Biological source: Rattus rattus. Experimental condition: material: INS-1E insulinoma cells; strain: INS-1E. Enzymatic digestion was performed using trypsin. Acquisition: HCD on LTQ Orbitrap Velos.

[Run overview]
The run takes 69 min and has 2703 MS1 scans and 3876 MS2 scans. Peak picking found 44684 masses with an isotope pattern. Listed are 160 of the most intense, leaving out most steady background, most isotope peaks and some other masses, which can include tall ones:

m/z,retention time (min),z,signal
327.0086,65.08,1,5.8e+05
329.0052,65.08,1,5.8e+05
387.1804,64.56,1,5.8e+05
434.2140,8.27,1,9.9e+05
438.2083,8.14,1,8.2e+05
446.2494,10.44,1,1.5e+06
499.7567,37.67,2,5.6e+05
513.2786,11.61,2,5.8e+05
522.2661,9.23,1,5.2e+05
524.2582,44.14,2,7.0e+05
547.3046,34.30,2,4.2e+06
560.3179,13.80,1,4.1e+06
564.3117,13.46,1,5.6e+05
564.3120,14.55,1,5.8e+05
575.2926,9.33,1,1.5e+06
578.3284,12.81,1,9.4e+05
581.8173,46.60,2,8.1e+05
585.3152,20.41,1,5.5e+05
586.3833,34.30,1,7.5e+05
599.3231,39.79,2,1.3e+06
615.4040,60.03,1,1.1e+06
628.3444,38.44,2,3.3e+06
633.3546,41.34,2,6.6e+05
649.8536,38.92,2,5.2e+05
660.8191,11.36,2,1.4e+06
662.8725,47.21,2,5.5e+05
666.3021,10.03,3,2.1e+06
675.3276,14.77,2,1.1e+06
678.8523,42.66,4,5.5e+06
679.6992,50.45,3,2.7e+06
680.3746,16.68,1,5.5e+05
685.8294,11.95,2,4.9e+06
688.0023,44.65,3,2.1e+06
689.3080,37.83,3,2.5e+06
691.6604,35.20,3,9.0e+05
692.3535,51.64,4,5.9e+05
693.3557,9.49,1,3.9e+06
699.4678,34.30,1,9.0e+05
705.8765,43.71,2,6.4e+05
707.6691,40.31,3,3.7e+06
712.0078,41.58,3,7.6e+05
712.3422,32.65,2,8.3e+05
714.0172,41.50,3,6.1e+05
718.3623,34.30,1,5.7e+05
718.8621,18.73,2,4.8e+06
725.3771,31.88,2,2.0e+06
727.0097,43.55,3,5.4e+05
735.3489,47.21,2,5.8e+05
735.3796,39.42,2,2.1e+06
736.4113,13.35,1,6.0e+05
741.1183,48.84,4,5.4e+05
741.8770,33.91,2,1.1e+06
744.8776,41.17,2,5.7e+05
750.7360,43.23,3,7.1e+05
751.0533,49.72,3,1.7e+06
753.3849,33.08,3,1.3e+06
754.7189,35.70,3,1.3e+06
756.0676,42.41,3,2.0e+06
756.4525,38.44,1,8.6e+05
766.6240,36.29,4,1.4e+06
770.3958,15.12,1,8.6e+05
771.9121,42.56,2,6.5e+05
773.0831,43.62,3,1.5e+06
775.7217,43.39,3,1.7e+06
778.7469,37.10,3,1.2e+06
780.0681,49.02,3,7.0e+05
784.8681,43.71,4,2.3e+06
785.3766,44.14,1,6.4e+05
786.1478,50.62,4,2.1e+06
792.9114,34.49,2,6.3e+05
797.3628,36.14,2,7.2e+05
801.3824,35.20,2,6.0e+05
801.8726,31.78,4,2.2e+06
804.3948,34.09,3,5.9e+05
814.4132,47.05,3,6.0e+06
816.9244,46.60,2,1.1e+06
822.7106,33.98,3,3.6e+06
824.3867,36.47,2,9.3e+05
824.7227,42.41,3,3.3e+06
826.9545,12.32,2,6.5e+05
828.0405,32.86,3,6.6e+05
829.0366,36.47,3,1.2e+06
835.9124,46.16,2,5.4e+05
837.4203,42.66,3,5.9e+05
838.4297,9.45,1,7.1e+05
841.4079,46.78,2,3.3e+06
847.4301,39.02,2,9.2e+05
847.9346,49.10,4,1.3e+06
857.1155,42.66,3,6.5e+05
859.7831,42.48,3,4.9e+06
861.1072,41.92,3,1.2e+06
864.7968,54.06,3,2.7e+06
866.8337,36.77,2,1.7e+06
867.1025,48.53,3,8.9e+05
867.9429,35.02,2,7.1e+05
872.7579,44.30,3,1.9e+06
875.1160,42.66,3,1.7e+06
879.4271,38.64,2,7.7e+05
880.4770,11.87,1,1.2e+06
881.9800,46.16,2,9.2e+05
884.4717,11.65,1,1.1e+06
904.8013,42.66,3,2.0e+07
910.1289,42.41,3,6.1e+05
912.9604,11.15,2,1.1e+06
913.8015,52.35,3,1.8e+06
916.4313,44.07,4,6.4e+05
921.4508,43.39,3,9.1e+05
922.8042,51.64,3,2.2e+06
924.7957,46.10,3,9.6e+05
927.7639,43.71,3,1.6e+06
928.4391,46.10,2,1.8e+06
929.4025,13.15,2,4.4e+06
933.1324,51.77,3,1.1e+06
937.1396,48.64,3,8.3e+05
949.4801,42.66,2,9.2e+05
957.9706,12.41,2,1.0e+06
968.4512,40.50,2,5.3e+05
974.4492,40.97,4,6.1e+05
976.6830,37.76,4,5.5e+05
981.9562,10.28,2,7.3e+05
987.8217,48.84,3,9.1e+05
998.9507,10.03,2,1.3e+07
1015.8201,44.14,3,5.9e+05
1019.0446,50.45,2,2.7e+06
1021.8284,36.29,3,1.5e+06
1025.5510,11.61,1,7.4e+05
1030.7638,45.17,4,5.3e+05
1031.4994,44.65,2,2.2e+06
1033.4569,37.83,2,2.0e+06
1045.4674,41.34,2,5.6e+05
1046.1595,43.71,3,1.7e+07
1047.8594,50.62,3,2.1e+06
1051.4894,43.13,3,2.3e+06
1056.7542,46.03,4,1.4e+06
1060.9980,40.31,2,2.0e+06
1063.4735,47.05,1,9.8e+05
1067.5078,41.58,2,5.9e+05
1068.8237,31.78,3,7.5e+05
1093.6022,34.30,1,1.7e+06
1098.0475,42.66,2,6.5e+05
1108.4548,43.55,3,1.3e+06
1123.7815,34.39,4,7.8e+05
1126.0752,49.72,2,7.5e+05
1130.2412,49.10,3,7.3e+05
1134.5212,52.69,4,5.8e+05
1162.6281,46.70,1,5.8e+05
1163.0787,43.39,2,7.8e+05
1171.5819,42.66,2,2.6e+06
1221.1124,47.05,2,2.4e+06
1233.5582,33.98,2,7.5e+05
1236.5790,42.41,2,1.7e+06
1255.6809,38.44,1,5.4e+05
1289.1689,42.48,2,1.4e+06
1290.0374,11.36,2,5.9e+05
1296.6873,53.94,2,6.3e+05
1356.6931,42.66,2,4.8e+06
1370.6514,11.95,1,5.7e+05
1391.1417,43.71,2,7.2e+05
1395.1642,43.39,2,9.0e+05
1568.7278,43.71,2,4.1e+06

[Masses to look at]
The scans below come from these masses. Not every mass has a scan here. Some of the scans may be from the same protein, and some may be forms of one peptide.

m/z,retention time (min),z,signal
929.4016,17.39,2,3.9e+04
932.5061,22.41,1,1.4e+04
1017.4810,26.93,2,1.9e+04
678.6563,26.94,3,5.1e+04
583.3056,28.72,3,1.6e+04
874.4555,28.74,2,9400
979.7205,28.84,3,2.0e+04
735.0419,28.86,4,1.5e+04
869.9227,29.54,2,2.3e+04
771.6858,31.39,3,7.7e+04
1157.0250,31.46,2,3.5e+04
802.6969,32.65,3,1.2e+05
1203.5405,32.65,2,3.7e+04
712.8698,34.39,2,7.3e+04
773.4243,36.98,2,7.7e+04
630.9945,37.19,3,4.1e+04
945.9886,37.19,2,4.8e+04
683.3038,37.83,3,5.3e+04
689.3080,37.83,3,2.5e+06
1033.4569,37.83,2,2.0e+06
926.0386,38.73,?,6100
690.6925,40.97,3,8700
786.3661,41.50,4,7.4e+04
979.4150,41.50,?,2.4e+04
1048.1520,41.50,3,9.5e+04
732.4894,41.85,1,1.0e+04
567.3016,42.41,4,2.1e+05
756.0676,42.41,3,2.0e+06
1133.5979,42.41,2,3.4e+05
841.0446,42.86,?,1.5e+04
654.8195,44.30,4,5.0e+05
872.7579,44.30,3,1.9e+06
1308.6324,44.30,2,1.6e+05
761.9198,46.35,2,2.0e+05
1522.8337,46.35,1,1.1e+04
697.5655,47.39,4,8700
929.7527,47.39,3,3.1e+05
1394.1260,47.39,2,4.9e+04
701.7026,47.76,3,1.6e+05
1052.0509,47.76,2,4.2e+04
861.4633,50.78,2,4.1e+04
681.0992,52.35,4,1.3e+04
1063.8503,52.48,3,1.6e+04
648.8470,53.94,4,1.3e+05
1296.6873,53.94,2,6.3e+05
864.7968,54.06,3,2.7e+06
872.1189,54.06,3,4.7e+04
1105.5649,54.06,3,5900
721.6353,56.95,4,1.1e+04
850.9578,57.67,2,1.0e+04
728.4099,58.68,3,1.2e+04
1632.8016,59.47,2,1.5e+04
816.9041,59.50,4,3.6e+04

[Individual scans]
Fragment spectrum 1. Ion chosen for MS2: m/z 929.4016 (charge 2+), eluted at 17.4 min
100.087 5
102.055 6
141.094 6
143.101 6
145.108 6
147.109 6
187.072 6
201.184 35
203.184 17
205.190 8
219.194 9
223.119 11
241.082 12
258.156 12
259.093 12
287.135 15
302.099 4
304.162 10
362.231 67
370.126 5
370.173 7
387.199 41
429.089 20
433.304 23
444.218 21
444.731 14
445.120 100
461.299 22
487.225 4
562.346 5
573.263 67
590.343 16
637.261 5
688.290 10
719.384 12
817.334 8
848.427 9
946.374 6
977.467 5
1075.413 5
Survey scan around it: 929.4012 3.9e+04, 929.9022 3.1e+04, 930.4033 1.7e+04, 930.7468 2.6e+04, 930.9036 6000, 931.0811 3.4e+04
Interpretation: [+304.2054]-GVEEEEEDGEM[+15.9949]RE (firm)
What each peak is: 102.055: imm. E, 287.135: y2-NH3, 302.099: internal EDG, 304.162: y2, 362.231: b1, 387.199: y3-CH4SO, 433.304: a2, 461.299: b2, 562.346: a3, 573.263: y5-CH4SO, 590.343: b3, 637.261: y5, 688.290: y6-CH4SO, 719.384: b4, 817.334: y7-CH4SO, 848.427: b5, 946.374: y8-CH4SO, 977.467: b6, 1075.413: y9-CH4SO

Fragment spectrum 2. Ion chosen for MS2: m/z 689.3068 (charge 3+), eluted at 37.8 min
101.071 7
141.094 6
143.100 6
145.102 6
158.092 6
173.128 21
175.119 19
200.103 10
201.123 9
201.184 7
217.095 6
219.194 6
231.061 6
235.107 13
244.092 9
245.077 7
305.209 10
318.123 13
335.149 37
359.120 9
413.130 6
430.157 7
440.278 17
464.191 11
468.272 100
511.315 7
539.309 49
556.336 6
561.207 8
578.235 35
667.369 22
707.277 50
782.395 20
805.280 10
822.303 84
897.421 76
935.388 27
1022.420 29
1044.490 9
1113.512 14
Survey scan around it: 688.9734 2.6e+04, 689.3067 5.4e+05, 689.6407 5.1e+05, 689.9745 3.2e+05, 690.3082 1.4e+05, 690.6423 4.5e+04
Interpretation: [+304.2054]-YAQDDFSLDENEC[+57.0215]R (firm)
What each peak is: 101.071: imm. Q, 158.092: y1-NH3, 173.128: internal SL-CO, 175.119: y1, 200.103: internal AQ, 201.123: internal SL, 217.095: internal FS-H2O, 231.061: internal DD, 235.107: internal FS, 244.092: internal QD, 245.077: internal DE, 305.209: tag ion, 318.123: y2-NH3, 335.149: y2, 359.120: internal QDD, 430.157: internal AQDD, 440.278: a1, 464.191: y3, 468.272: b1, 511.315: a2, 539.309: b2, 561.207: y4-NH3, 578.235: y4, 667.369: b3, 707.277: y5, 782.395: b4, 805.280: y6-NH3, 822.303: y6, 897.421: b5, 935.388: y7, 1022.420: y8, 1044.490: b6, 1113.512: b7-H2O

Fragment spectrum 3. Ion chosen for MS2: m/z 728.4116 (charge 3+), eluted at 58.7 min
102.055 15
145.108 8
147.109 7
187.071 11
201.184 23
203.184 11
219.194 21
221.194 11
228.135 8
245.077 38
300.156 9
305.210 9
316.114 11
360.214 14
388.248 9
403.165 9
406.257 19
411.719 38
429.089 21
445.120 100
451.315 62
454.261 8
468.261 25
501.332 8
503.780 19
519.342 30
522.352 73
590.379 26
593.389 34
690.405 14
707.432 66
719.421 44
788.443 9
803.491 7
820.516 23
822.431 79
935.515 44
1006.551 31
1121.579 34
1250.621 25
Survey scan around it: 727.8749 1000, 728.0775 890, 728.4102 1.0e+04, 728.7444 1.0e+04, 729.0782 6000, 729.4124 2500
Interpretation: [+304.2054]-TIAECLADELINAAK[+304.2054] (firm)
What each peak is: 102.055: imm. E, 187.071: internal AD, 228.135: internal IN, 245.077: internal DE, 300.156: internal LAD, 305.210: tag ion, 316.114: internal ADE, 403.165: internal CLAD, 406.257: b1, 451.315: y1, 501.332: b2-H2O, 519.342: b2, 522.352: y2, 590.379: b3, 593.389: y3, 690.405: y4-NH3, 707.432: y4, 719.421: b4, 803.491: y5-NH3, 820.516: y5, 822.431: b5, 935.515: b6, 1006.551: b7, 1121.579: b8, 1250.621: b9

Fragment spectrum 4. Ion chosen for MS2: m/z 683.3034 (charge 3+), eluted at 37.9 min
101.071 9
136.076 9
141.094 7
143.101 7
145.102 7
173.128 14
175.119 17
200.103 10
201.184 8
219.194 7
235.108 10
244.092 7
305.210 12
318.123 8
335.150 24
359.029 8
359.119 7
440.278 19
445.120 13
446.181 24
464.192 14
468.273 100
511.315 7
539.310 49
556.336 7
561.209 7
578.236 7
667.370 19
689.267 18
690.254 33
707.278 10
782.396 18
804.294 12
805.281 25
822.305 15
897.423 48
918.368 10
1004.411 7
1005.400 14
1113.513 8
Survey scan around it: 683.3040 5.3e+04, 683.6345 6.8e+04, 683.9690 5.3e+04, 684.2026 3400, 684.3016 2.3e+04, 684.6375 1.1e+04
Relative to scan 2, this peptide measures about 18.01 Da lighter. Shared peaks include that scan's b4, b5, y1, y2, y3, y4, y5 and y6. Shifted by that mass: scan 2's y8 to 1004.411.
Interpretation: [+304.2054]-YAQDDFS[-18.0106]LDENEC[+57.0215]R (fair); alternatively [+304.2054]-YAQDDFSLD[-18.0106]ENEC[+57.0215]R (speculative)
Too few site-determining ions to place the modification firmly.
What each peak is, assuming the first: 101.071: imm. Q, 136.076: imm. Y, 175.119: y1, 200.103: internal AQ, 244.092: internal QD, 305.210: tag ion, 318.123: y2-NH3, 335.150: y2, 359.119: internal QDD, 440.278: a1, 446.181: y3-H2O, 464.192: y3, 468.273: b1, 511.315: a2, 539.310: b2, 561.209: y4-NH3, 578.236: y4, 667.370: b3, 689.267: y5-H2O, 690.254: y5-NH3, 707.278: y5, 782.396: b4, 804.294: y6-H2O, 805.281: y6-NH3, 822.305: y6, 897.423: b5, 918.368: y7-NH3, 1004.411: y8, 1113.513: b7

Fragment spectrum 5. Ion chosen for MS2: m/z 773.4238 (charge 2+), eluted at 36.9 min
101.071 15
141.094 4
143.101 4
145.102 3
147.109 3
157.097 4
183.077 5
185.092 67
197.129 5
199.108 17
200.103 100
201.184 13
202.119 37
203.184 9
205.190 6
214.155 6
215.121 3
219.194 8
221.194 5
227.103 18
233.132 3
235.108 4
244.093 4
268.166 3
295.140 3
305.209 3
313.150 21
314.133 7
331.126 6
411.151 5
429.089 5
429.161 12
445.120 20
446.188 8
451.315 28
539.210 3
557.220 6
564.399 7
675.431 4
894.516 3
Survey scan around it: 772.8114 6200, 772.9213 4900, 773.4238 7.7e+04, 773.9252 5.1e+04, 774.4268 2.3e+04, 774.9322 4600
Interpretation: [+42.0106]-AAQIPESDQIK[+304.2054] (firm)
What each peak is: 101.071: imm. Q, 157.097: a2, 185.092: b2, 295.140: b3-H2O, 305.209: tag ion, 313.150: b3, 314.133: internal PES, 331.126: internal SDQ, 429.161: internal PESD, 451.315: y1, 557.220: internal PESDQ, 564.399: y2, 675.431: y3-NH3, 894.516: y5

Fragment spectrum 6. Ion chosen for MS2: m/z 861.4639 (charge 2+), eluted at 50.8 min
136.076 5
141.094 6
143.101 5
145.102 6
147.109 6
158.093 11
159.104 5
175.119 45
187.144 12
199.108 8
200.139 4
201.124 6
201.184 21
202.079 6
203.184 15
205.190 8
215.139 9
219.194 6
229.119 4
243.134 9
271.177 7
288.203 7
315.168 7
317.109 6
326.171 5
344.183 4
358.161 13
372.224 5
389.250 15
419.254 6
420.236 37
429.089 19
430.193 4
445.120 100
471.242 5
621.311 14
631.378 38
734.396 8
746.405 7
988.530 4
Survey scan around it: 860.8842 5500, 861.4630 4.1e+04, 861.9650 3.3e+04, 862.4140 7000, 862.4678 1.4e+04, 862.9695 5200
Interpretation: [+304.2054]-N[+0.9840]SNILEDLETLR (fair); alternatively [+304.2054]-NSN[+0.9840]ILEDLETLR (speculative)
Too few site-determining ions to place the modification firmly.
What each peak is, assuming the first: 158.093: y1-NH3, 175.119: y1, 271.177: y2-NH3, 288.203: y2, 315.168: internal SNI, 326.171: internal LET-H2O, 344.183: internal LET, 358.161: internal LED, 372.224: y3-NH3, 389.250: y3, 420.236: b1, 471.242: internal ILED, 621.311: b3, 631.378: y5, 734.396: b4, 746.405: y6, 988.530: y8

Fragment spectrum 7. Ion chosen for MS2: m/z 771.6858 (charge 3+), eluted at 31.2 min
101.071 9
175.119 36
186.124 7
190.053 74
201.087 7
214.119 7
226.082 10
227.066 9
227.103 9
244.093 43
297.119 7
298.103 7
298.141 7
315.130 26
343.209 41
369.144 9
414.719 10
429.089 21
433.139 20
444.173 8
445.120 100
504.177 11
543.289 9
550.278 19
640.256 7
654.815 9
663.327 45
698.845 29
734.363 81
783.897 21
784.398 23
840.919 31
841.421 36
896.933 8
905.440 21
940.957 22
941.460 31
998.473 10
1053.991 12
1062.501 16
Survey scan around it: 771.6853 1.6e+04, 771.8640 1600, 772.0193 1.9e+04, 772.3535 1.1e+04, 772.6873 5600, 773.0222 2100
Interpretation: [+42.0106]-M[+15.9949]QDAENVAAPEAAEERAEPAR (firm)
What each peak is: 101.071: imm. Q, 175.119: y1, 186.124: internal NV-CO, 190.053: b1, 201.087: internal AE, 214.119: internal NV, 227.103: internal PE, 244.093: internal QD, 298.141: internal APE, 315.130: internal QDA, 343.209: y3, 369.144: b3-CH4SO, 414.719: y7(2+), 433.139: b3, 444.173: internal QDAE, 504.177: b4, 543.289: y5, 550.278: y10(2+), 654.815: y12-NH3(2+), 663.327: y12(2+), 698.845: y13(2+), 734.363: y14(2+), 783.897: y15(2+), 784.398: y15(2+) iso1, 840.919: y16(2+), 841.421: y16(2+) iso1, 896.933: y17-NH3(2+), 905.440: y17(2+), 940.957: y18(2+), 941.460: y18(2+) iso1, 998.473: y19(2+), 1053.991: y20-NH3(2+), 1062.501: y20(2+)

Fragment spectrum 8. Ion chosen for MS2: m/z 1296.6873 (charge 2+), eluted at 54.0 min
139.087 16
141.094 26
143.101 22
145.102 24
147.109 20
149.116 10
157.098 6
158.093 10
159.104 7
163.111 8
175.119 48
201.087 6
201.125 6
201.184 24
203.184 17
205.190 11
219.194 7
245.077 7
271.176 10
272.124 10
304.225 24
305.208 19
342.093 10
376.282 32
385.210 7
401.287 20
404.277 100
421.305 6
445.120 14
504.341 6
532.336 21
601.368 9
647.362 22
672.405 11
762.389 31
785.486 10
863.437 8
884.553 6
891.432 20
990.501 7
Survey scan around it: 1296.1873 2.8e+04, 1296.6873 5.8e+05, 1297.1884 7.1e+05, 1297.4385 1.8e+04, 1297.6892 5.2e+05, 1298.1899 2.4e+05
Interpretation: [+304.2054]-VQDDEVGDGTTSVTVLAAELLR (firm)
What each peak is: 157.098: internal VG, 158.093: y1-NH3, 175.119: y1, 201.087: internal AE, 201.125: internal VT, 245.077: internal DE, 271.176: y2-NH3, 272.124: internal VGD, 305.208: tag ion, 376.282: a1, 385.210: internal LAAE, 401.287: y3, 404.277: b1, 504.341: a2, 532.336: b2, 601.368: y5, 647.362: b3, 672.405: y6, 762.389: b4, 785.486: y7, 863.437: a5, 884.553: y8, 891.432: b5, 990.501: b6

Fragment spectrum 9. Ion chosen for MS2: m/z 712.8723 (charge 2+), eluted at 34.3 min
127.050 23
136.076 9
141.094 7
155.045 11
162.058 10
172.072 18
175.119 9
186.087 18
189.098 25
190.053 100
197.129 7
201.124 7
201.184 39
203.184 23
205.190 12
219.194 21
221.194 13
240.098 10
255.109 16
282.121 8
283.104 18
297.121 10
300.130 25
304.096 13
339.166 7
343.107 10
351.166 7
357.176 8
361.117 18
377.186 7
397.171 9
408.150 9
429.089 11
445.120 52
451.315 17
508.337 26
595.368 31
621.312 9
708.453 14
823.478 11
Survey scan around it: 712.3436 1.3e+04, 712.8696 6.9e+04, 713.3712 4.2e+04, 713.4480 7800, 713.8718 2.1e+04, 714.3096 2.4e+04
Interpretation: [+42.0106]-M[+15.9949]NGQLDLSGK[+304.2054] (firm)
What each peak is: 162.058: a1, 190.053: b1, 240.098: b2-CH4SO, 297.121: b3-CH4SO, 300.130: internal NGQ, 304.096: b2, 343.107: b3-H2O, 357.176: internal QLD, 361.117: b3, 451.315: y1, 508.337: y2, 595.368: y3, 708.453: y4, 823.478: y5

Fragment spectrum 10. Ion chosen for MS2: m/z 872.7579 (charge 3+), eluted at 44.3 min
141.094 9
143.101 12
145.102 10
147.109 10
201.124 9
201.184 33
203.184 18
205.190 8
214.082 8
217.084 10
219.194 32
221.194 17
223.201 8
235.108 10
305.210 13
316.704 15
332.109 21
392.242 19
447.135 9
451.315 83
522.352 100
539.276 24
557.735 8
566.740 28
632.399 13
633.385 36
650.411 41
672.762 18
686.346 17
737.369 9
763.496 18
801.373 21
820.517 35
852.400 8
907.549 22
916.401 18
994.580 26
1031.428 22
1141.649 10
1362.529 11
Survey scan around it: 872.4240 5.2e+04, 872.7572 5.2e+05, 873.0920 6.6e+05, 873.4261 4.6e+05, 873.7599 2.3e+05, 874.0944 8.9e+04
Interpretation: [+304.2054]-SM[+15.9949]FDDDTDDIFSSGLQAK[+304.2054] (firm)
What each peak is: 217.084: internal DT, 235.108: internal FS, 305.210: tag ion, 332.109: internal DDT, 392.242: b1, 447.135: internal DDDT, 451.315: y1, 522.352: y2, 539.276: b2, 632.399: y3-H2O, 633.385: y3-NH3, 650.411: y3, 686.346: b3, 737.369: b4-CH4SO, 763.496: y4, 801.373: b4, 820.517: y5, 852.400: b5-CH4SO, 907.549: y6, 916.401: b5, 994.580: y7, 1031.428: b6, 1141.649: y8, 1362.529: b9

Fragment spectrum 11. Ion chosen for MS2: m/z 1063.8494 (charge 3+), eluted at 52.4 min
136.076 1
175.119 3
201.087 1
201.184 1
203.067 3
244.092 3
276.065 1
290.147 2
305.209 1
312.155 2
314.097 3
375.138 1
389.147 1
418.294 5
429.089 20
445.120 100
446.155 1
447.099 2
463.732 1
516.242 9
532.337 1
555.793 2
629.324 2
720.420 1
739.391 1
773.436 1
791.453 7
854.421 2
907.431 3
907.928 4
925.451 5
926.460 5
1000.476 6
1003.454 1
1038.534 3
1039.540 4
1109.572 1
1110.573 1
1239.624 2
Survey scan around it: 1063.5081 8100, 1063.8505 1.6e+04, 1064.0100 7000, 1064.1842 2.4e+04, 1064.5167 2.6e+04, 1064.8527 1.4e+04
Interpretation: [+304.2054]-INSTAPFEEQDNYFLLC[+57.0215]DVLPEDR (good)
What each peak is: 136.076: imm. Y, 175.119: y1, 290.147: y2, 305.209: tag ion, 418.294: b1, 516.242: y4, 532.337: b2, 629.324: y5, 720.420: b4, 773.436: b5-H2O, 791.453: b5, 1003.454: y8

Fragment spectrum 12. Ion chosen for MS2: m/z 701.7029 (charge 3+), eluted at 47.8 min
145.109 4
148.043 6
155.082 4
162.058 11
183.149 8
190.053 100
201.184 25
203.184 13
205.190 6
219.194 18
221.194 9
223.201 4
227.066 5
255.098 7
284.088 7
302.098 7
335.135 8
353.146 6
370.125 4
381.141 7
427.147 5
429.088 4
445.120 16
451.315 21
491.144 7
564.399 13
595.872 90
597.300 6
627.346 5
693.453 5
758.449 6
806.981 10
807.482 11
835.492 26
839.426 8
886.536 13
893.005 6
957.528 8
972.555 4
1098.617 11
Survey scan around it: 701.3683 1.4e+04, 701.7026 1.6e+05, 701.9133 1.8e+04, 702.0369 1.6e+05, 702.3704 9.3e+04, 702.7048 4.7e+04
Interpretation: [+42.0106]-M[+15.9949]EDGPLPDLRDIELK[+304.2054] (firm)
What each peak is: 155.082: internal GP, 162.058: a1, 190.053: b1, 255.098: b2-CH4SO, 284.088: internal EDG-H2O, 302.098: internal EDG, 370.125: b3-CH4SO, 427.147: b4-CH4SO, 451.315: y1, 491.144: b4, 564.399: y2, 595.872: y7(2+), 597.300: internal PDLRD, 758.449: y10(2+), 806.981: y11(2+), 807.482: y11(2+) iso1, 835.492: y12(2+), 893.005: y13(2+), 957.528: y14(2+)

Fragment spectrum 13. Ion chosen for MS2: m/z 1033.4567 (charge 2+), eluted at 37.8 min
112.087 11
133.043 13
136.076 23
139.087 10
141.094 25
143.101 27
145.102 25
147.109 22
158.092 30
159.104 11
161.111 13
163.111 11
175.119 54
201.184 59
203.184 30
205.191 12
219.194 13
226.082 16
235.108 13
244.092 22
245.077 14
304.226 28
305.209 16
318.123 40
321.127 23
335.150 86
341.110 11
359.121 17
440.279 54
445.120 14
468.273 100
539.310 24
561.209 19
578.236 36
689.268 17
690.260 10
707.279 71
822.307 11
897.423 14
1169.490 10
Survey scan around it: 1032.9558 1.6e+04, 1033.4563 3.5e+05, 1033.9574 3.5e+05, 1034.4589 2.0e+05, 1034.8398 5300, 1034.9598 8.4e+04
Same neutral mass as scan 2, at another charge and at about the same time. The peaks in common include that scan's b1, b2, b5, y1, y2, y4, y5 and y6.
Interpretation: [+304.2054]-YAQDDFSLDENEC[+57.0215]R (firm)
What each peak is: 112.087: imm. R-NH3, 133.043: imm. C(cam), 136.076: imm. Y, 158.092: y1-NH3, 175.119: y1, 235.108: internal FS, 244.092: internal QD, 245.077: internal DE, 305.209: tag ion, 318.123: y2-NH3, 335.150: y2, 359.121: internal QDD, 440.279: a1, 468.273: b1, 539.310: b2, 561.209: y4-NH3, 578.236: y4, 689.268: y5-H2O, 690.260: y5-H2O iso1, 707.279: y5, 822.307: y6, 897.423: b5, 1169.490: y9

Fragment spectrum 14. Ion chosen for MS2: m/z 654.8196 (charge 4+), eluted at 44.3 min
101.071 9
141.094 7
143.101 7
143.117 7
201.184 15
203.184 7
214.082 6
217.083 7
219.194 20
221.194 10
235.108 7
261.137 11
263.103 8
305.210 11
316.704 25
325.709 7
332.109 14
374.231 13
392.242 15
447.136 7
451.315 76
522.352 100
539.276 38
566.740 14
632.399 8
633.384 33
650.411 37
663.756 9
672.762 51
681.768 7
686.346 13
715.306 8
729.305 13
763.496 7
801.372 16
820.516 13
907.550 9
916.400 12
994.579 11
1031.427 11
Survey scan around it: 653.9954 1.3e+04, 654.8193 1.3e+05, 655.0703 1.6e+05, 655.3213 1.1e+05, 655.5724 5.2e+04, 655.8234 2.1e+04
Same neutral mass as scan 10, in a different charge state and at about the same time. Shared peaks include that scan's b6, y1, y2, y3, y4, y5, y6 and y7.
Interpretation: [+304.2054]-SM[+15.9949]FDDDTDDIFSSGLQAK[+304.2054] (firm)
What each peak is: 101.071: imm. Q, 217.083: internal DT, 235.108: internal FS, 263.103: internal FD, 305.210: tag ion, 325.709: y3(2+), 332.109: internal DDT, 392.242: b1, 447.136: internal DDDT, 451.315: y1, 522.352: y2, 539.276: b2, 632.399: y3-H2O, 633.384: y3-NH3, 650.411: y3, 686.346: b3, 763.496: y4, 801.372: b4, 820.516: y5, 907.550: y6, 916.400: b5, 994.579: y7, 1031.427: b6

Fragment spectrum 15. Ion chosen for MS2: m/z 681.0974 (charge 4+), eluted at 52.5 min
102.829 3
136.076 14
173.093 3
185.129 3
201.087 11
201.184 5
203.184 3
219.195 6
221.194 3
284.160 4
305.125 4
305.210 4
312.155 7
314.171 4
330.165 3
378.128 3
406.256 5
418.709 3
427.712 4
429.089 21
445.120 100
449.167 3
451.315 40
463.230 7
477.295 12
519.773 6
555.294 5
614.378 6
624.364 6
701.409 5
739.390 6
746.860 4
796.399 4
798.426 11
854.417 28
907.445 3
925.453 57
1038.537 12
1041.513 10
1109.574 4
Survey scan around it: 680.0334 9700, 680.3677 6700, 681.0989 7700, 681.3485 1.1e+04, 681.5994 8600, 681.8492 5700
Interpretation: [+304.2054]-TAFDDAIAELDTLNED[-18.0106]SYK[+304.2054] (fair); alternatively [+304.2054]-TAFDDAIAELDTLNE[-18.0106]DSYK[+304.2054] (speculative)
Too few site-determining ions to place the modification firmly.
What each peak is, assuming the first: 136.076: imm. Y, 173.093: internal AE-CO, 185.129: internal AI, 201.087: internal AE, 305.210: tag ion, 312.155: internal LDT-H2O, 314.171: internal IAE, 330.165: internal LDT, 378.128: internal FDD, 406.256: b1, 449.167: internal AFDD, 451.315: y1, 477.295: b2, 614.378: y2, 624.364: b3, 701.409: y3, 739.390: b4, 798.426: y4, 854.417: b5, 907.445: b6-H2O, 925.453: b6, 1038.537: b7, 1041.513: y6, 1109.574: b8

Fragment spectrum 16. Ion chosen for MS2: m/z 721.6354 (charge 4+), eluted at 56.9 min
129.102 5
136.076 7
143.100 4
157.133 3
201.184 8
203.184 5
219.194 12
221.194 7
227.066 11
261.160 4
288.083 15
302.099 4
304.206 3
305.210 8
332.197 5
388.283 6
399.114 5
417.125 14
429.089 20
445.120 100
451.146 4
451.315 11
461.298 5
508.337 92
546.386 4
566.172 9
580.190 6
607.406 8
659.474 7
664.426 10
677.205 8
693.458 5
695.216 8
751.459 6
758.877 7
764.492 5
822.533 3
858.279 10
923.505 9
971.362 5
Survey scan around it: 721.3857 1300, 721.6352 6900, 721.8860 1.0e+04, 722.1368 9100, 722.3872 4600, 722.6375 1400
Interpretation: [+42.0106]-SDGDYDYLIK[+304.2054]FLALGDSGVGK[+304.2054] (firm)
What each peak is: 136.076: imm. Y, 227.066: b2-H2O, 261.160: internal FL, 288.083: internal DGD, 302.099: b3, 304.206: y3(2+), 305.210: tag ion, 332.197: internal FLA, 399.114: b4-H2O, 417.125: b4, 451.146: internal DGDY, 451.315: y1, 508.337: y2, 546.386: internal IK[+304.2054], 580.190: b5, 607.406: y3, 659.474: internal LIK[+304.2054], 664.426: y4, 677.205: b6-H2O, 693.458: internal IK[+304.2054]F, 695.216: b6, 751.459: y5, 758.877: b10(2+), 764.492: internal K[+304.2054]FLA, 822.533: internal YLIK[+304.2054], 858.279: b7, 923.505: y7, 971.362: b8

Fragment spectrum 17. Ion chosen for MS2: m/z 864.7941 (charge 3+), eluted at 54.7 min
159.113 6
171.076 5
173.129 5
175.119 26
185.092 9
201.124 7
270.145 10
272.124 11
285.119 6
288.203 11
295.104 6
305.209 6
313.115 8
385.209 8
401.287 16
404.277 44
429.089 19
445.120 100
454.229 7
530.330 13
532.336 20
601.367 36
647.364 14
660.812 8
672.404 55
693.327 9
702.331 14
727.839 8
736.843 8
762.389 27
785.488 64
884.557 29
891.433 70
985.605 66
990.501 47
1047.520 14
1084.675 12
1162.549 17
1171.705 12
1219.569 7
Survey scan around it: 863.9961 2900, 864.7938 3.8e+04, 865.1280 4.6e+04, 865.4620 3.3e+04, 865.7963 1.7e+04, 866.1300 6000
The same neutral mass as scan 8, in a different charge state. The peaks in common include scan 8's b5, b6, y1, y3, y5, y6, y7 and y8.
Interpretation: [+304.2054]-VQDDEVGDGTTSVTVLAAELLR (firm)
What each peak is: 173.129: internal VT-CO, 175.119: y1, 201.124: internal VT, 272.124: internal VGD, 288.203: y2, 305.209: tag ion, 385.209: internal LAAE, 401.287: y3, 404.277: b1, 530.330: y4, 532.336: b2, 601.367: y5, 647.364: b3, 672.404: y6, 762.389: b4, 785.488: y7, 884.557: y8, 891.433: b5, 985.605: y9, 990.501: b6, 1047.520: b7, 1084.675: y10, 1162.549: b8, 1171.705: y11, 1219.569: b9

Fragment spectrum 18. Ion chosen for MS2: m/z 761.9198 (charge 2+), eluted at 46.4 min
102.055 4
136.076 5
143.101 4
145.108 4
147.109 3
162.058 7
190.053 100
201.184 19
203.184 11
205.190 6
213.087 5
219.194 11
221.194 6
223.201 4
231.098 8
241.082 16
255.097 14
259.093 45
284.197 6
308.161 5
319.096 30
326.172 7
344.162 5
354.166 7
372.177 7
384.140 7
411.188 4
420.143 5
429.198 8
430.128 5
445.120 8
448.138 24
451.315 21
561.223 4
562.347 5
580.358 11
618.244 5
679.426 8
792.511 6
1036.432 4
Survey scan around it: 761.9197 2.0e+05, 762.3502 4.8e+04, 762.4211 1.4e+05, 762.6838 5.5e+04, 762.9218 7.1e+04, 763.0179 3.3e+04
Interpretation: [+42.0106]-M[+15.9949]EEIGILVEK[+304.2054] (firm)
What each peak is: 102.055: imm. E, 162.058: a1, 190.053: b1, 231.098: internal EE-CO, 241.082: internal EE-H2O, 255.097: b2-CH4SO, 259.093: internal EE, 284.197: internal IGI, 319.096: b2, 354.166: internal EEI-H2O, 372.177: internal EEI, 384.140: b3-CH4SO, 420.143: a3, 429.198: internal EEIG, 430.128: b3-H2O, 448.138: b3, 451.315: y1, 561.223: b4, 562.347: y2-H2O, 580.358: y2, 618.244: b5, 679.426: y3, 792.511: y4

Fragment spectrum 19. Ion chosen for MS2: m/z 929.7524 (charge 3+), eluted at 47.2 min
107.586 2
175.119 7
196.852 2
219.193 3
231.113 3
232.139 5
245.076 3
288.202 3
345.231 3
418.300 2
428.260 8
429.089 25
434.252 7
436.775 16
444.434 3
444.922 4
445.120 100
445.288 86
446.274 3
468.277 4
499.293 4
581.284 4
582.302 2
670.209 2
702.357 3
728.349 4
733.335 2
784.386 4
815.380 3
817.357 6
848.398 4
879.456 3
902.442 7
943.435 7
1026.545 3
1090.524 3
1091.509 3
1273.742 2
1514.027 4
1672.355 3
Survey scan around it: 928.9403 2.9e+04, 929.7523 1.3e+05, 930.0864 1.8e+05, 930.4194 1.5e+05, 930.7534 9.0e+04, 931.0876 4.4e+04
Interpretation: [+304.2054]-EM[+15.9949]FSQFTEFDDELDSM[+15.9949]APVGR (firm)
What each peak is: 175.119: y1, 232.139: y2, 428.260: y4, 434.252: b1, 499.293: y5, 581.284: b2, 728.349: b3, 733.335: y7, 784.386: y8-CH4SO, 815.380: b4, 848.398: y8, 879.456: b5-CH4SO, 943.435: b5, 1090.524: b6

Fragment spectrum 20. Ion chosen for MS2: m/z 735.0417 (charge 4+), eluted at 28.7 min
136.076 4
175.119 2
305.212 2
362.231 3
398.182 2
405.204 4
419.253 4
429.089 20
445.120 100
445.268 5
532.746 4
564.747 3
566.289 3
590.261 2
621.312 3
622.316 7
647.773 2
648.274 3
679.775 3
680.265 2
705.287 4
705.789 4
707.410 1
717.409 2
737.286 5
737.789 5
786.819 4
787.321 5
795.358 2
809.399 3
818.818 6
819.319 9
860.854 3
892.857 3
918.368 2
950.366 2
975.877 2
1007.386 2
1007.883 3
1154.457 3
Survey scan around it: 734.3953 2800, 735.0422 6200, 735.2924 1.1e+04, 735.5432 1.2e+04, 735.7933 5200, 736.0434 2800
Interpretation: [+304.2054]-GGM[+15.9949]NDEDDFYDDDM[+15.9949]GDGGGGSYRR (firm)
What each peak is: 136.076: imm. Y, 175.119: y1, 305.212: tag ion, 362.231: b1, 405.204: y8(2+), 419.253: b2, 532.746: y11-CH4SO(2+), 564.747: y11(2+), 566.289: b3, 621.312: y5-NH3, 647.773: y13-CH4SO(2+), 679.775: y13(2+), 705.287: y14-CH4SO(2+), 705.789: y14-CH4SO(2+) iso1, 737.286: y14(2+), 737.789: y14(2+) iso1, 786.819: y15-CH4SO(2+), 787.321: y15-CH4SO(2+) iso1, 795.358: b5, 809.399: y8, 818.818: y15(2+), 819.319: y15(2+) iso1, 1007.386: y18(2+), 1007.883: y18(2+) iso1, 1154.457: b8

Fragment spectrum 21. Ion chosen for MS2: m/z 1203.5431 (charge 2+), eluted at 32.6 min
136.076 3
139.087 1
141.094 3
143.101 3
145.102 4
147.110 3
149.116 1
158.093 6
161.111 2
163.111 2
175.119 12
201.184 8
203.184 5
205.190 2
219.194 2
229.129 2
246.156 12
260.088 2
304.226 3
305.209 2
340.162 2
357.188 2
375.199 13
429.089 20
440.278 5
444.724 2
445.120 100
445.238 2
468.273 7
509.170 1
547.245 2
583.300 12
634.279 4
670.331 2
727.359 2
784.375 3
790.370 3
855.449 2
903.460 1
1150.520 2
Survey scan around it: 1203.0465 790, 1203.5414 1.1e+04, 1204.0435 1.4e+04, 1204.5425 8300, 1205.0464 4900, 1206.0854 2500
Interpretation: [+304.2054]-YDSGGVSNGDC[+57.0215]SLGVSGDEAR (firm)
What each peak is: 136.076: imm. Y, 158.093: y1-NH3, 175.119: y1, 229.129: y2-NH3, 246.156: y2, 260.088: internal DSG, 305.209: tag ion, 357.188: y3-H2O, 375.199: y3, 440.278: a1, 468.273: b1, 547.245: y5, 583.300: b2, 634.279: y6, 670.331: b3, 727.359: b4, 784.375: b5, 790.370: y8, 903.460: y9, 1150.520: y11

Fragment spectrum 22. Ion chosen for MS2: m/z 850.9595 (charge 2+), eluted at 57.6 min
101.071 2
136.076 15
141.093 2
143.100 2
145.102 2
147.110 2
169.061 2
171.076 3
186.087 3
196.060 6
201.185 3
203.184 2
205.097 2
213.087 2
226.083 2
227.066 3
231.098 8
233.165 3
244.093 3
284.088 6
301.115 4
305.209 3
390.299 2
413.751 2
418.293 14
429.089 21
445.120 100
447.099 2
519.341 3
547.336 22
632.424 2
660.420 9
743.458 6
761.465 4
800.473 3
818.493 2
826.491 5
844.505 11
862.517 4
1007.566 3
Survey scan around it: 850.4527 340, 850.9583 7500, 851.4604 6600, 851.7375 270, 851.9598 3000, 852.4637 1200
Interpretation: [+304.2054]-LELTTYLFGQDP (firm)
What each peak is: 101.071: imm. Q, 136.076: imm. Y, 213.087: y2-H2O, 231.098: y2, 301.115: internal GQD, 305.209: tag ion, 390.299: a1, 418.293: b1, 519.341: a2, 547.336: b2, 632.424: a3, 660.420: b3, 743.458: b4-H2O, 761.465: b4, 844.505: b5-H2O, 862.517: b5, 1007.566: b6-H2O

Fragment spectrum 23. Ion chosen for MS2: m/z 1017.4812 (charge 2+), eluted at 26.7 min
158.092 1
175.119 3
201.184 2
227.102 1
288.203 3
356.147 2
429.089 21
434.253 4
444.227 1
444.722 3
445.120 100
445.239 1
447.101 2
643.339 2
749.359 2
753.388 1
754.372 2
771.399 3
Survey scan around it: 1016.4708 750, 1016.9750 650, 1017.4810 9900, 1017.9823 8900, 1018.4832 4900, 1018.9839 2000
Interpretation: [+304.2054]-EEGEAAEAGDQPEELR (good)
What each peak is: 158.092: y1-NH3, 175.119: y1, 288.203: y2, 434.253: b1, 643.339: y5, 749.359: b4, 753.388: y6-H2O, 754.372: y6-NH3, 771.399: y6

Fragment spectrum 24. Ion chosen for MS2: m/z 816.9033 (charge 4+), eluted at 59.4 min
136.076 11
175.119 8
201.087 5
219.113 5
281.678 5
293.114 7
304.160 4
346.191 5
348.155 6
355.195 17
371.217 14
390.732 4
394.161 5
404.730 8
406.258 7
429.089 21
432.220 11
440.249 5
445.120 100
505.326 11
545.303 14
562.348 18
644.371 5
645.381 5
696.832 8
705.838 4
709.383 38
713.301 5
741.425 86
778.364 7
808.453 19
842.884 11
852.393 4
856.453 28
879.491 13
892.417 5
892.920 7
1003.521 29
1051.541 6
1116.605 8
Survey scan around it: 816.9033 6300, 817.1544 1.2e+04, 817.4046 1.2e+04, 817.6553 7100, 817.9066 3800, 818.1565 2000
Interpretation: [+304.2054]-TVGM[+15.9949]VAGDEETYEVFAELFDPVIQER (firm)
What each peak is: 136.076: imm. Y, 175.119: y1, 201.087: internal AE, 219.113: internal FA, 293.114: internal YE, 304.160: y2, 348.155: internal FAE, 371.217: y6(2+), 394.161: internal ETY, 406.258: b1, 432.220: y3, 505.326: b2, 545.303: y4, 562.348: b3, 644.371: y5, 645.381: b4-CH4SO, 709.383: b4, 741.425: y6, 808.453: b5, 856.453: y7, 879.491: b6, 1003.521: y8, 1051.541: b8, 1116.605: y9

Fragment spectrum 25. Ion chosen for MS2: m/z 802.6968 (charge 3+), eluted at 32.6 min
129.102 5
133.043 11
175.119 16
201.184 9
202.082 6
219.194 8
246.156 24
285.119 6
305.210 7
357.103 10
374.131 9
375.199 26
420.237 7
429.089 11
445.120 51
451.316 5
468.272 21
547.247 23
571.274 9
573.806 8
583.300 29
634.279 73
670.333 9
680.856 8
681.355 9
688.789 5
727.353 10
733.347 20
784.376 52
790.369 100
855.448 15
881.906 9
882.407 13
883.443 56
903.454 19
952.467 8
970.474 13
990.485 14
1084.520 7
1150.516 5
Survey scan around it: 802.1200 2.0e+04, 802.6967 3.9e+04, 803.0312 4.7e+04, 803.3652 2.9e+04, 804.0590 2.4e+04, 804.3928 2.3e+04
Same neutral mass as scan 21, at another charge and at about the same time. The peaks in common include scan 21's y1, y2, y3, y5, y6, y8, y9 and y11.
Interpretation: [+304.2054]-YDSGGVSNGDC[+57.0215]SLGVSGDEAR (firm)
What each peak is: 133.043: imm. C(cam), 175.119: y1, 202.082: internal SN, 246.156: y2, 305.210: tag ion, 374.131: internal SNGD, 375.199: y3, 468.272: b1, 547.247: y5, 583.300: b2, 634.279: y6, 670.333: b3, 727.353: b4, 733.347: y7, 784.376: b5, 790.369: y8, 855.448: a6, 883.443: b6, 903.454: y9, 952.467: b7-H2O, 970.474: b7, 990.485: y10, 1084.520: b8, 1150.516: y11

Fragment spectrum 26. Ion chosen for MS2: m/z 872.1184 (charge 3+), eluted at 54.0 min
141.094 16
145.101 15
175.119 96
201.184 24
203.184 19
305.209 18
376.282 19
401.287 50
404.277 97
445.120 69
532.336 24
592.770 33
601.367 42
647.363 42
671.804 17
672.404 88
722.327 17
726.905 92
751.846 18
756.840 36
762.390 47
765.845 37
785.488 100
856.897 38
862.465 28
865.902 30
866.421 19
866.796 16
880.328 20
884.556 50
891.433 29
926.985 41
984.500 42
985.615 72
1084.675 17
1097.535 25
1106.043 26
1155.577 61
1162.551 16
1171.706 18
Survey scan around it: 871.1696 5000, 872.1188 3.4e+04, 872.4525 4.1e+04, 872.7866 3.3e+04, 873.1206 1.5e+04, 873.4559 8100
Interpretation: not identified

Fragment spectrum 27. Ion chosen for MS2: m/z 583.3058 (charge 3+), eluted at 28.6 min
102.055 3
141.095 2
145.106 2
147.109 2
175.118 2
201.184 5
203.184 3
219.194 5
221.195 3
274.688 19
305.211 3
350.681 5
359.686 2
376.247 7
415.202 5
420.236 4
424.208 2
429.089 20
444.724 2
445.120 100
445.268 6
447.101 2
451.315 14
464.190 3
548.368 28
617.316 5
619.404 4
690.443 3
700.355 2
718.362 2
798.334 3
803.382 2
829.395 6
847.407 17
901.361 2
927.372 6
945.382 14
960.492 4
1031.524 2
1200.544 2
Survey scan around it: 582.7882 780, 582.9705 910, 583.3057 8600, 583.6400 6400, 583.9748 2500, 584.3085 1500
Interpretation: [+304.2054]-AGS[+79.9663]DTELAAPK[+304.2054] (good)
What each peak is: 102.055: imm. E, 274.688: y2(2+), 305.211: tag ion, 376.247: b1, 451.315: y1, 548.368: y2, 617.316: b4-H3PO4, 619.404: y3, 690.443: y4, 718.362: b5-H3PO4, 798.334: b5-H2O, 847.407: b6-H3PO4, 927.372: b6-H2O, 945.382: b6, 960.492: b7-H3PO4, 1031.524: b8-H3PO4, 1200.544: b9

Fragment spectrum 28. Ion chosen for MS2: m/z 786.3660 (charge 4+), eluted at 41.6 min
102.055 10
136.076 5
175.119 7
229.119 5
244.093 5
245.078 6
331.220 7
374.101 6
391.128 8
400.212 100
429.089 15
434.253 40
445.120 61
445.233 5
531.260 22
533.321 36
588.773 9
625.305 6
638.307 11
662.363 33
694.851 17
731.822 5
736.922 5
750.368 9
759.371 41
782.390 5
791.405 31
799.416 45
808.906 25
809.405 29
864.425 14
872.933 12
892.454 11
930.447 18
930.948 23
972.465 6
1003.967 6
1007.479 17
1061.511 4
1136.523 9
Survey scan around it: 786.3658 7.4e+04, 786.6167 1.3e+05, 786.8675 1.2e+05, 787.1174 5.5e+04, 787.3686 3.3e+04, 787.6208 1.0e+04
Interpretation: [+304.2054]-EVEETDEM[+15.9949]DQVELVDFDPNQERR (firm)
What each peak is: 102.055: imm. E, 175.119: y1, 229.119: internal VE, 244.093: internal DQ, 245.078: internal DE, 331.220: y2, 391.128: internal M[+15.9949]DQ, 400.212: y6(2+), 434.253: b1, 531.260: y8(2+), 533.321: b2, 588.773: y9(2+), 625.305: internal PNQER, 638.307: y10(2+), 662.363: b3, 694.851: y11(2+), 750.368: y12-H2O(2+), 759.371: y12(2+), 782.390: y6-NH3, 791.405: b4, 799.416: y6, 808.906: y13(2+), 809.405: y13(2+) iso1, 864.425: y14-NH3(2+), 872.933: y14(2+), 892.454: b5, 930.447: y15(2+), 930.948: y15(2+) iso1, 1003.967: y16(2+), 1007.479: b6, 1061.511: y8, 1136.523: b7

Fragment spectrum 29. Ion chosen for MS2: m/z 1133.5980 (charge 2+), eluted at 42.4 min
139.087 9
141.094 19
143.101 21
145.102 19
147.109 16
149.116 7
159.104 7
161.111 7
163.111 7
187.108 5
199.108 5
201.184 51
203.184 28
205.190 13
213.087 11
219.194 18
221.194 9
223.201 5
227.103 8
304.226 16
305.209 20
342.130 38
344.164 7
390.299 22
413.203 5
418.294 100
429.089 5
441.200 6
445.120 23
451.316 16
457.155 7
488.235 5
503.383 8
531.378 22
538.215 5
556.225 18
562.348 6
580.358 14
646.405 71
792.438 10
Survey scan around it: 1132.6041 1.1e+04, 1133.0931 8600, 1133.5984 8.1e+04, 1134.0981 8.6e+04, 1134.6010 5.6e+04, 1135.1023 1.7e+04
Interpretation: [+304.2054]-LLDPEDVDVSSPDEK[+304.2054] (good)
What each peak is: 305.209: tag ion, 342.130: internal DPE, 390.299: a1, 418.294: b1, 441.200: internal PEDV, 451.316: y1, 457.155: internal DPED, 503.383: a2, 531.378: b2, 556.225: internal PEDVD, 562.348: y2-H2O, 580.358: y2, 646.405: b3, 792.438: y4

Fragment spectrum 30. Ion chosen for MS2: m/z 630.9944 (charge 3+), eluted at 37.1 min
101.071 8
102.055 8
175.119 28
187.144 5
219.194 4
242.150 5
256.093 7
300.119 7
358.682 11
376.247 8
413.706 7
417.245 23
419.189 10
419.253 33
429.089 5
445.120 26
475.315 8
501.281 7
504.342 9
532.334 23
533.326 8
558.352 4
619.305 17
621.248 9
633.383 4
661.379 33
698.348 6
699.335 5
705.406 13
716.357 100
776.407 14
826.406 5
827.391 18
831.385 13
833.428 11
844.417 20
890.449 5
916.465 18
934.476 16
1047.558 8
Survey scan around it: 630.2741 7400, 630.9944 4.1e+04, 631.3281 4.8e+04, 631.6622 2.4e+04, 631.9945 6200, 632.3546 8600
Interpretation: [+304.2054]-NLEN[+0.9840]GTLQPSDLER (firm)
What each peak is: 101.071: imm. Q, 102.055: imm. E, 175.119: y1, 242.150: internal LQ, 300.119: internal PSD, 358.682: y6(2+), 413.706: y7-H2O(2+), 417.245: y3, 419.253: b1, 504.342: a2, 532.334: b2, 619.305: y5, 633.383: a3, 661.379: b3, 698.348: y6-H2O, 699.335: y6-NH3, 716.357: y6, 776.407: b4, 826.406: y7-H2O, 827.391: y7-NH3, 833.428: b5, 844.417: y7, 916.465: b6-H2O, 934.476: b6, 1047.558: b7

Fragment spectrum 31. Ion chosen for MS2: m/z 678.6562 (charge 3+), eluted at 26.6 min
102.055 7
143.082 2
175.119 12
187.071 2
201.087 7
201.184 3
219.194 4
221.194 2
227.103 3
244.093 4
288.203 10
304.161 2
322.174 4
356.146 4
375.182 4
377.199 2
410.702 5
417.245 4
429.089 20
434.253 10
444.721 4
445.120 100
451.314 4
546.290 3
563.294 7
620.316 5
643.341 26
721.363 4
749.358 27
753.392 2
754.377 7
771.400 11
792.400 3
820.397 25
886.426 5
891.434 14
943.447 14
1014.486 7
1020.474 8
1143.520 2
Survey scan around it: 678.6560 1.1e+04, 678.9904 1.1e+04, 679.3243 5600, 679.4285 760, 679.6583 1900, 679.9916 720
The same neutral mass as scan 23, at another charge and at about the same time. Shared peaks include scan 23's b1, b4, y1, y2, y5 and y6.
Interpretation: [+304.2054]-EEGEAAEAGDQPEELR (firm)
What each peak is: 102.055: imm. E, 143.082: internal AA, 175.119: y1, 187.071: internal EG, 201.087: internal EA, 227.103: internal PE, 244.093: internal DQ, 288.203: y2, 322.174: y5(2+), 356.146: internal PEE, 377.199: y6-H2O(2+), 417.245: y3, 434.253: b1, 546.290: y4, 563.294: b2, 620.316: b3, 643.341: y5, 721.363: a4, 749.358: b4, 753.392: y6-H2O, 754.377: y6-NH3, 771.400: y6, 792.400: a5, 820.397: b5, 886.426: y7, 891.434: b6, 943.447: y8, 1014.486: y9, 1020.474: b7, 1143.520: y10

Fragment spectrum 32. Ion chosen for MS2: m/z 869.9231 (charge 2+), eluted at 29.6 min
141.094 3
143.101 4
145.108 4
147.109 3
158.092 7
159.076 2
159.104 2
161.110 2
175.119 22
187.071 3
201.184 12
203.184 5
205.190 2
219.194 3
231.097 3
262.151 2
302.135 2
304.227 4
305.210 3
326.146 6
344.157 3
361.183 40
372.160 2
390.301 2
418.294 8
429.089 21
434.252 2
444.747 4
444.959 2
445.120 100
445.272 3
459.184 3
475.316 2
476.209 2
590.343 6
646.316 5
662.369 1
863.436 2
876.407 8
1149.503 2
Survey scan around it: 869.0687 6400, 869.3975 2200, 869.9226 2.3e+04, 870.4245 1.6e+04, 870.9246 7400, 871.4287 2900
Interpretation: [+304.2054]-LGDASDTEAVDGER (firm)
What each peak is: 158.092: y1-NH3, 175.119: y1, 302.135: internal TEA, 305.210: tag ion, 344.157: y3-NH3, 361.183: y3, 390.301: a1, 418.294: b1, 459.184: y4-NH3, 475.316: b2, 476.209: y4, 590.343: b3, 646.316: y6, 863.436: b6, 876.407: y8, 1149.503: y11

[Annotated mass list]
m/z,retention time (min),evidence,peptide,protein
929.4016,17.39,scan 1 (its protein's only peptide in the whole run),[+304.2054]-GVEEEEEDGEM[+15.9949]RE,Snrpf (rests on one peptide)
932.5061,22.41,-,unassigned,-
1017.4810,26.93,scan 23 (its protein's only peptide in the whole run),[+304.2054]-EEGEAAEAGDQPEELR,Ptpn23 (rests on one peptide)
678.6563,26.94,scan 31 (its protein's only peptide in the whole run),[+304.2054]-EEGEAAEAGDQPEELR,Ptpn23 (rests on one peptide)
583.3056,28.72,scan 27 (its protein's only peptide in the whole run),[+304.2054]-AGS[+79.9663]DTELAAPK[+304.2054],Fasn (rests on one peptide)
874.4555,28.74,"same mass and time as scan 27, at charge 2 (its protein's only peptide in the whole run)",[+304.2054]-AGS[+79.9663]DTELAAPK[+304.2054],Fasn (rests on one peptide)
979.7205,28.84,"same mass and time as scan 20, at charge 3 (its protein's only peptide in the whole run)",[+304.2054]-GGM[+15.9949]NDEDDFYDDDM[+15.9949]GDGGGGSYRR,Zc3h4 (rests on one peptide)
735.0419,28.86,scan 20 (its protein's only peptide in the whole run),[+304.2054]-GGM[+15.9949]NDEDDFYDDDM[+15.9949]GDGGGGSYRR,Zc3h4 (rests on one peptide)
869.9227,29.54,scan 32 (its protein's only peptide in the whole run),[+304.2054]-LGDASDTEAVDGER,Cep170b (rests on one peptide)
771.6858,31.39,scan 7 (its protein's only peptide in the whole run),[+42.0106]-M[+15.9949]QDAENVAAPEAAEERAEPAR,Eif3b (rests on one peptide)
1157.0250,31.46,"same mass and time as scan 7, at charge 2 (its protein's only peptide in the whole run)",[+42.0106]-M[+15.9949]QDAENVAAPEAAEERAEPAR,Eif3b (rests on one peptide)
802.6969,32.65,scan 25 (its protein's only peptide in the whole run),[+304.2054]-YDSGGVSNGDC[+57.0215]SLGVSGDEAR,Plcl2 (rests on one peptide)
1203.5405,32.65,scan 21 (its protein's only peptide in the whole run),[+304.2054]-YDSGGVSNGDC[+57.0215]SLGVSGDEAR,Plcl2 (rests on one peptide)
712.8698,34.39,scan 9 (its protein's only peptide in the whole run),[+42.0106]-M[+15.9949]NGQLDLSGK[+304.2054],Tfg (rests on one peptide)
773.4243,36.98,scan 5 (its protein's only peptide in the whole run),[+42.0106]-AAQIPESDQIK[+304.2054],Timm9 (rests on one peptide)
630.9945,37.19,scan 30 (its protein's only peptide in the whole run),[+304.2054]-NLEN[+0.9840]GTLQPSDLER,Stk24 (rests on one peptide)
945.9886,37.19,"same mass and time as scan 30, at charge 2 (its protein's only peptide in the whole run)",[+304.2054]-NLEN[+0.9840]GTLQPSDLER,Stk24 (rests on one peptide)
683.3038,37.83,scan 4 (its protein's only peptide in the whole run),[+304.2054]-YAQDDFS[-18.0106]LDENEC[+57.0215]R (site uncertain),Dcx (rests on one peptide)
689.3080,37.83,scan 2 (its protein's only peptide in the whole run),[+304.2054]-YAQDDFSLDENEC[+57.0215]R,Dcx (rests on one peptide)
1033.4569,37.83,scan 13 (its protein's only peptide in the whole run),[+304.2054]-YAQDDFSLDENEC[+57.0215]R,Dcx (rests on one peptide)
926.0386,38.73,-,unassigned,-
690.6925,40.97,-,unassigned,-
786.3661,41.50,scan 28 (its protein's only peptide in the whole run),[+304.2054]-EVEETDEM[+15.9949]DQVELVDFDPNQERR,Dnaja1 (rests on one peptide)
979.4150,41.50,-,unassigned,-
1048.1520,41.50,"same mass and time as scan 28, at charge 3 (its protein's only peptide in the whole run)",[+304.2054]-EVEETDEM[+15.9949]DQVELVDFDPNQERR,Dnaja1 (rests on one peptide)
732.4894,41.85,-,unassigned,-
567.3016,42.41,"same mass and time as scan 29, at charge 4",[+304.2054]-LLDPEDVDVSSPDEK[+304.2054],Dst
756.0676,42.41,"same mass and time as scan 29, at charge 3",[+304.2054]-LLDPEDVDVSSPDEK[+304.2054],Dst
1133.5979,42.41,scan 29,[+304.2054]-LLDPEDVDVSSPDEK[+304.2054],Dst
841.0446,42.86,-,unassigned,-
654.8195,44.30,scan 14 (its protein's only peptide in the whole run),[+304.2054]-SM[+15.9949]FDDDTDDIFSSGLQAK[+304.2054],Washc2 (rests on one peptide)
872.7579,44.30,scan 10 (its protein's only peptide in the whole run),[+304.2054]-SM[+15.9949]FDDDTDDIFSSGLQAK[+304.2054],Washc2 (rests on one peptide)
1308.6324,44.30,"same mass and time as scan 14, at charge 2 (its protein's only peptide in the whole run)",[+304.2054]-SM[+15.9949]FDDDTDDIFSSGLQAK[+304.2054],Washc2 (rests on one peptide)
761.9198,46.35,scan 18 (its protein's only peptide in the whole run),[+42.0106]-M[+15.9949]EEIGILVEK[+304.2054],Psmc4 (rests on one peptide)
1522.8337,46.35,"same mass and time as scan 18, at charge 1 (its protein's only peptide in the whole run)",[+42.0106]-M[+15.9949]EEIGILVEK[+304.2054],Psmc4 (rests on one peptide)
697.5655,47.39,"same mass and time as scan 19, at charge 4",[+304.2054]-EM[+15.9949]FSQFTEFDDELDSM[+15.9949]APVGR,Dst
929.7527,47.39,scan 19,[+304.2054]-EM[+15.9949]FSQFTEFDDELDSM[+15.9949]APVGR,Dst
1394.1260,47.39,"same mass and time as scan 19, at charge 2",[+304.2054]-EM[+15.9949]FSQFTEFDDELDSM[+15.9949]APVGR,Dst
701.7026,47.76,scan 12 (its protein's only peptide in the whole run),[+42.0106]-M[+15.9949]EDGPLPDLRDIELK[+304.2054],Lurap1l (rests on one peptide)
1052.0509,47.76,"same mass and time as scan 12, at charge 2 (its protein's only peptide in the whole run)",[+42.0106]-M[+15.9949]EDGPLPDLRDIELK[+304.2054],Lurap1l (rests on one peptide)
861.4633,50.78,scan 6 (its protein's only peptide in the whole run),[+304.2054]-N[+0.9840]SNILEDLETLR (site uncertain),Arcn1 (rests on one peptide)
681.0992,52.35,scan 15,[+304.2054]-TAFDDAIAELDTLNED[-18.0106]SYK[+304.2054] (uncertain),"Ywhag, if the peptide is right"
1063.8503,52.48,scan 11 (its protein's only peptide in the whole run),[+304.2054]-INSTAPFEEQDNYFLLC[+57.0215]DVLPEDR,Zfp277 (rests on one peptide)
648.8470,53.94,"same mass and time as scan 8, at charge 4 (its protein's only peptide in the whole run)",[+304.2054]-VQDDEVGDGTTSVTVLAAELLR,Cct2 (rests on one peptide)
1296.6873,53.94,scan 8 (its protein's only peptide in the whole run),[+304.2054]-VQDDEVGDGTTSVTVLAAELLR,Cct2 (rests on one peptide)
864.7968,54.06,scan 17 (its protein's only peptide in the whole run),[+304.2054]-VQDDEVGDGTTSVTVLAAELLR,Cct2 (rests on one peptide)
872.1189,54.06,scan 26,unassigned,-
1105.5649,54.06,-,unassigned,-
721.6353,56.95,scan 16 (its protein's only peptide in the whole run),[+42.0106]-SDGDYDYLIK[+304.2054]FLALGDSGVGK[+304.2054],Rab27a (rests on one peptide)
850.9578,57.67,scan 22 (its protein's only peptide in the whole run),[+304.2054]-LELTTYLFGQDP,Sigmar1 (rests on one peptide)
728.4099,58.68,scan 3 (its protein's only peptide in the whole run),[+304.2054]-TIAECLADELINAAK[+304.2054],Rps5 (rests on one peptide)
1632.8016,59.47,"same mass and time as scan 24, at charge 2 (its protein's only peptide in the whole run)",[+304.2054]-TVGM[+15.9949]VAGDEETYEVFAELFDPVIQER,Ckmt1 (rests on one peptide)
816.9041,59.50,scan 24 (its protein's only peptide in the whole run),[+304.2054]-TVGM[+15.9949]VAGDEETYEVFAELFDPVIQER,Ckmt1 (rests on one peptide)

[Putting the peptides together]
- Scans 19 and 29: 2 peptides of Dystonin (Dst, A0A8I5ZQD4, Rattus norvegicus). These scans cover residues 405-419 and 5275-5295 of its 7701 residues.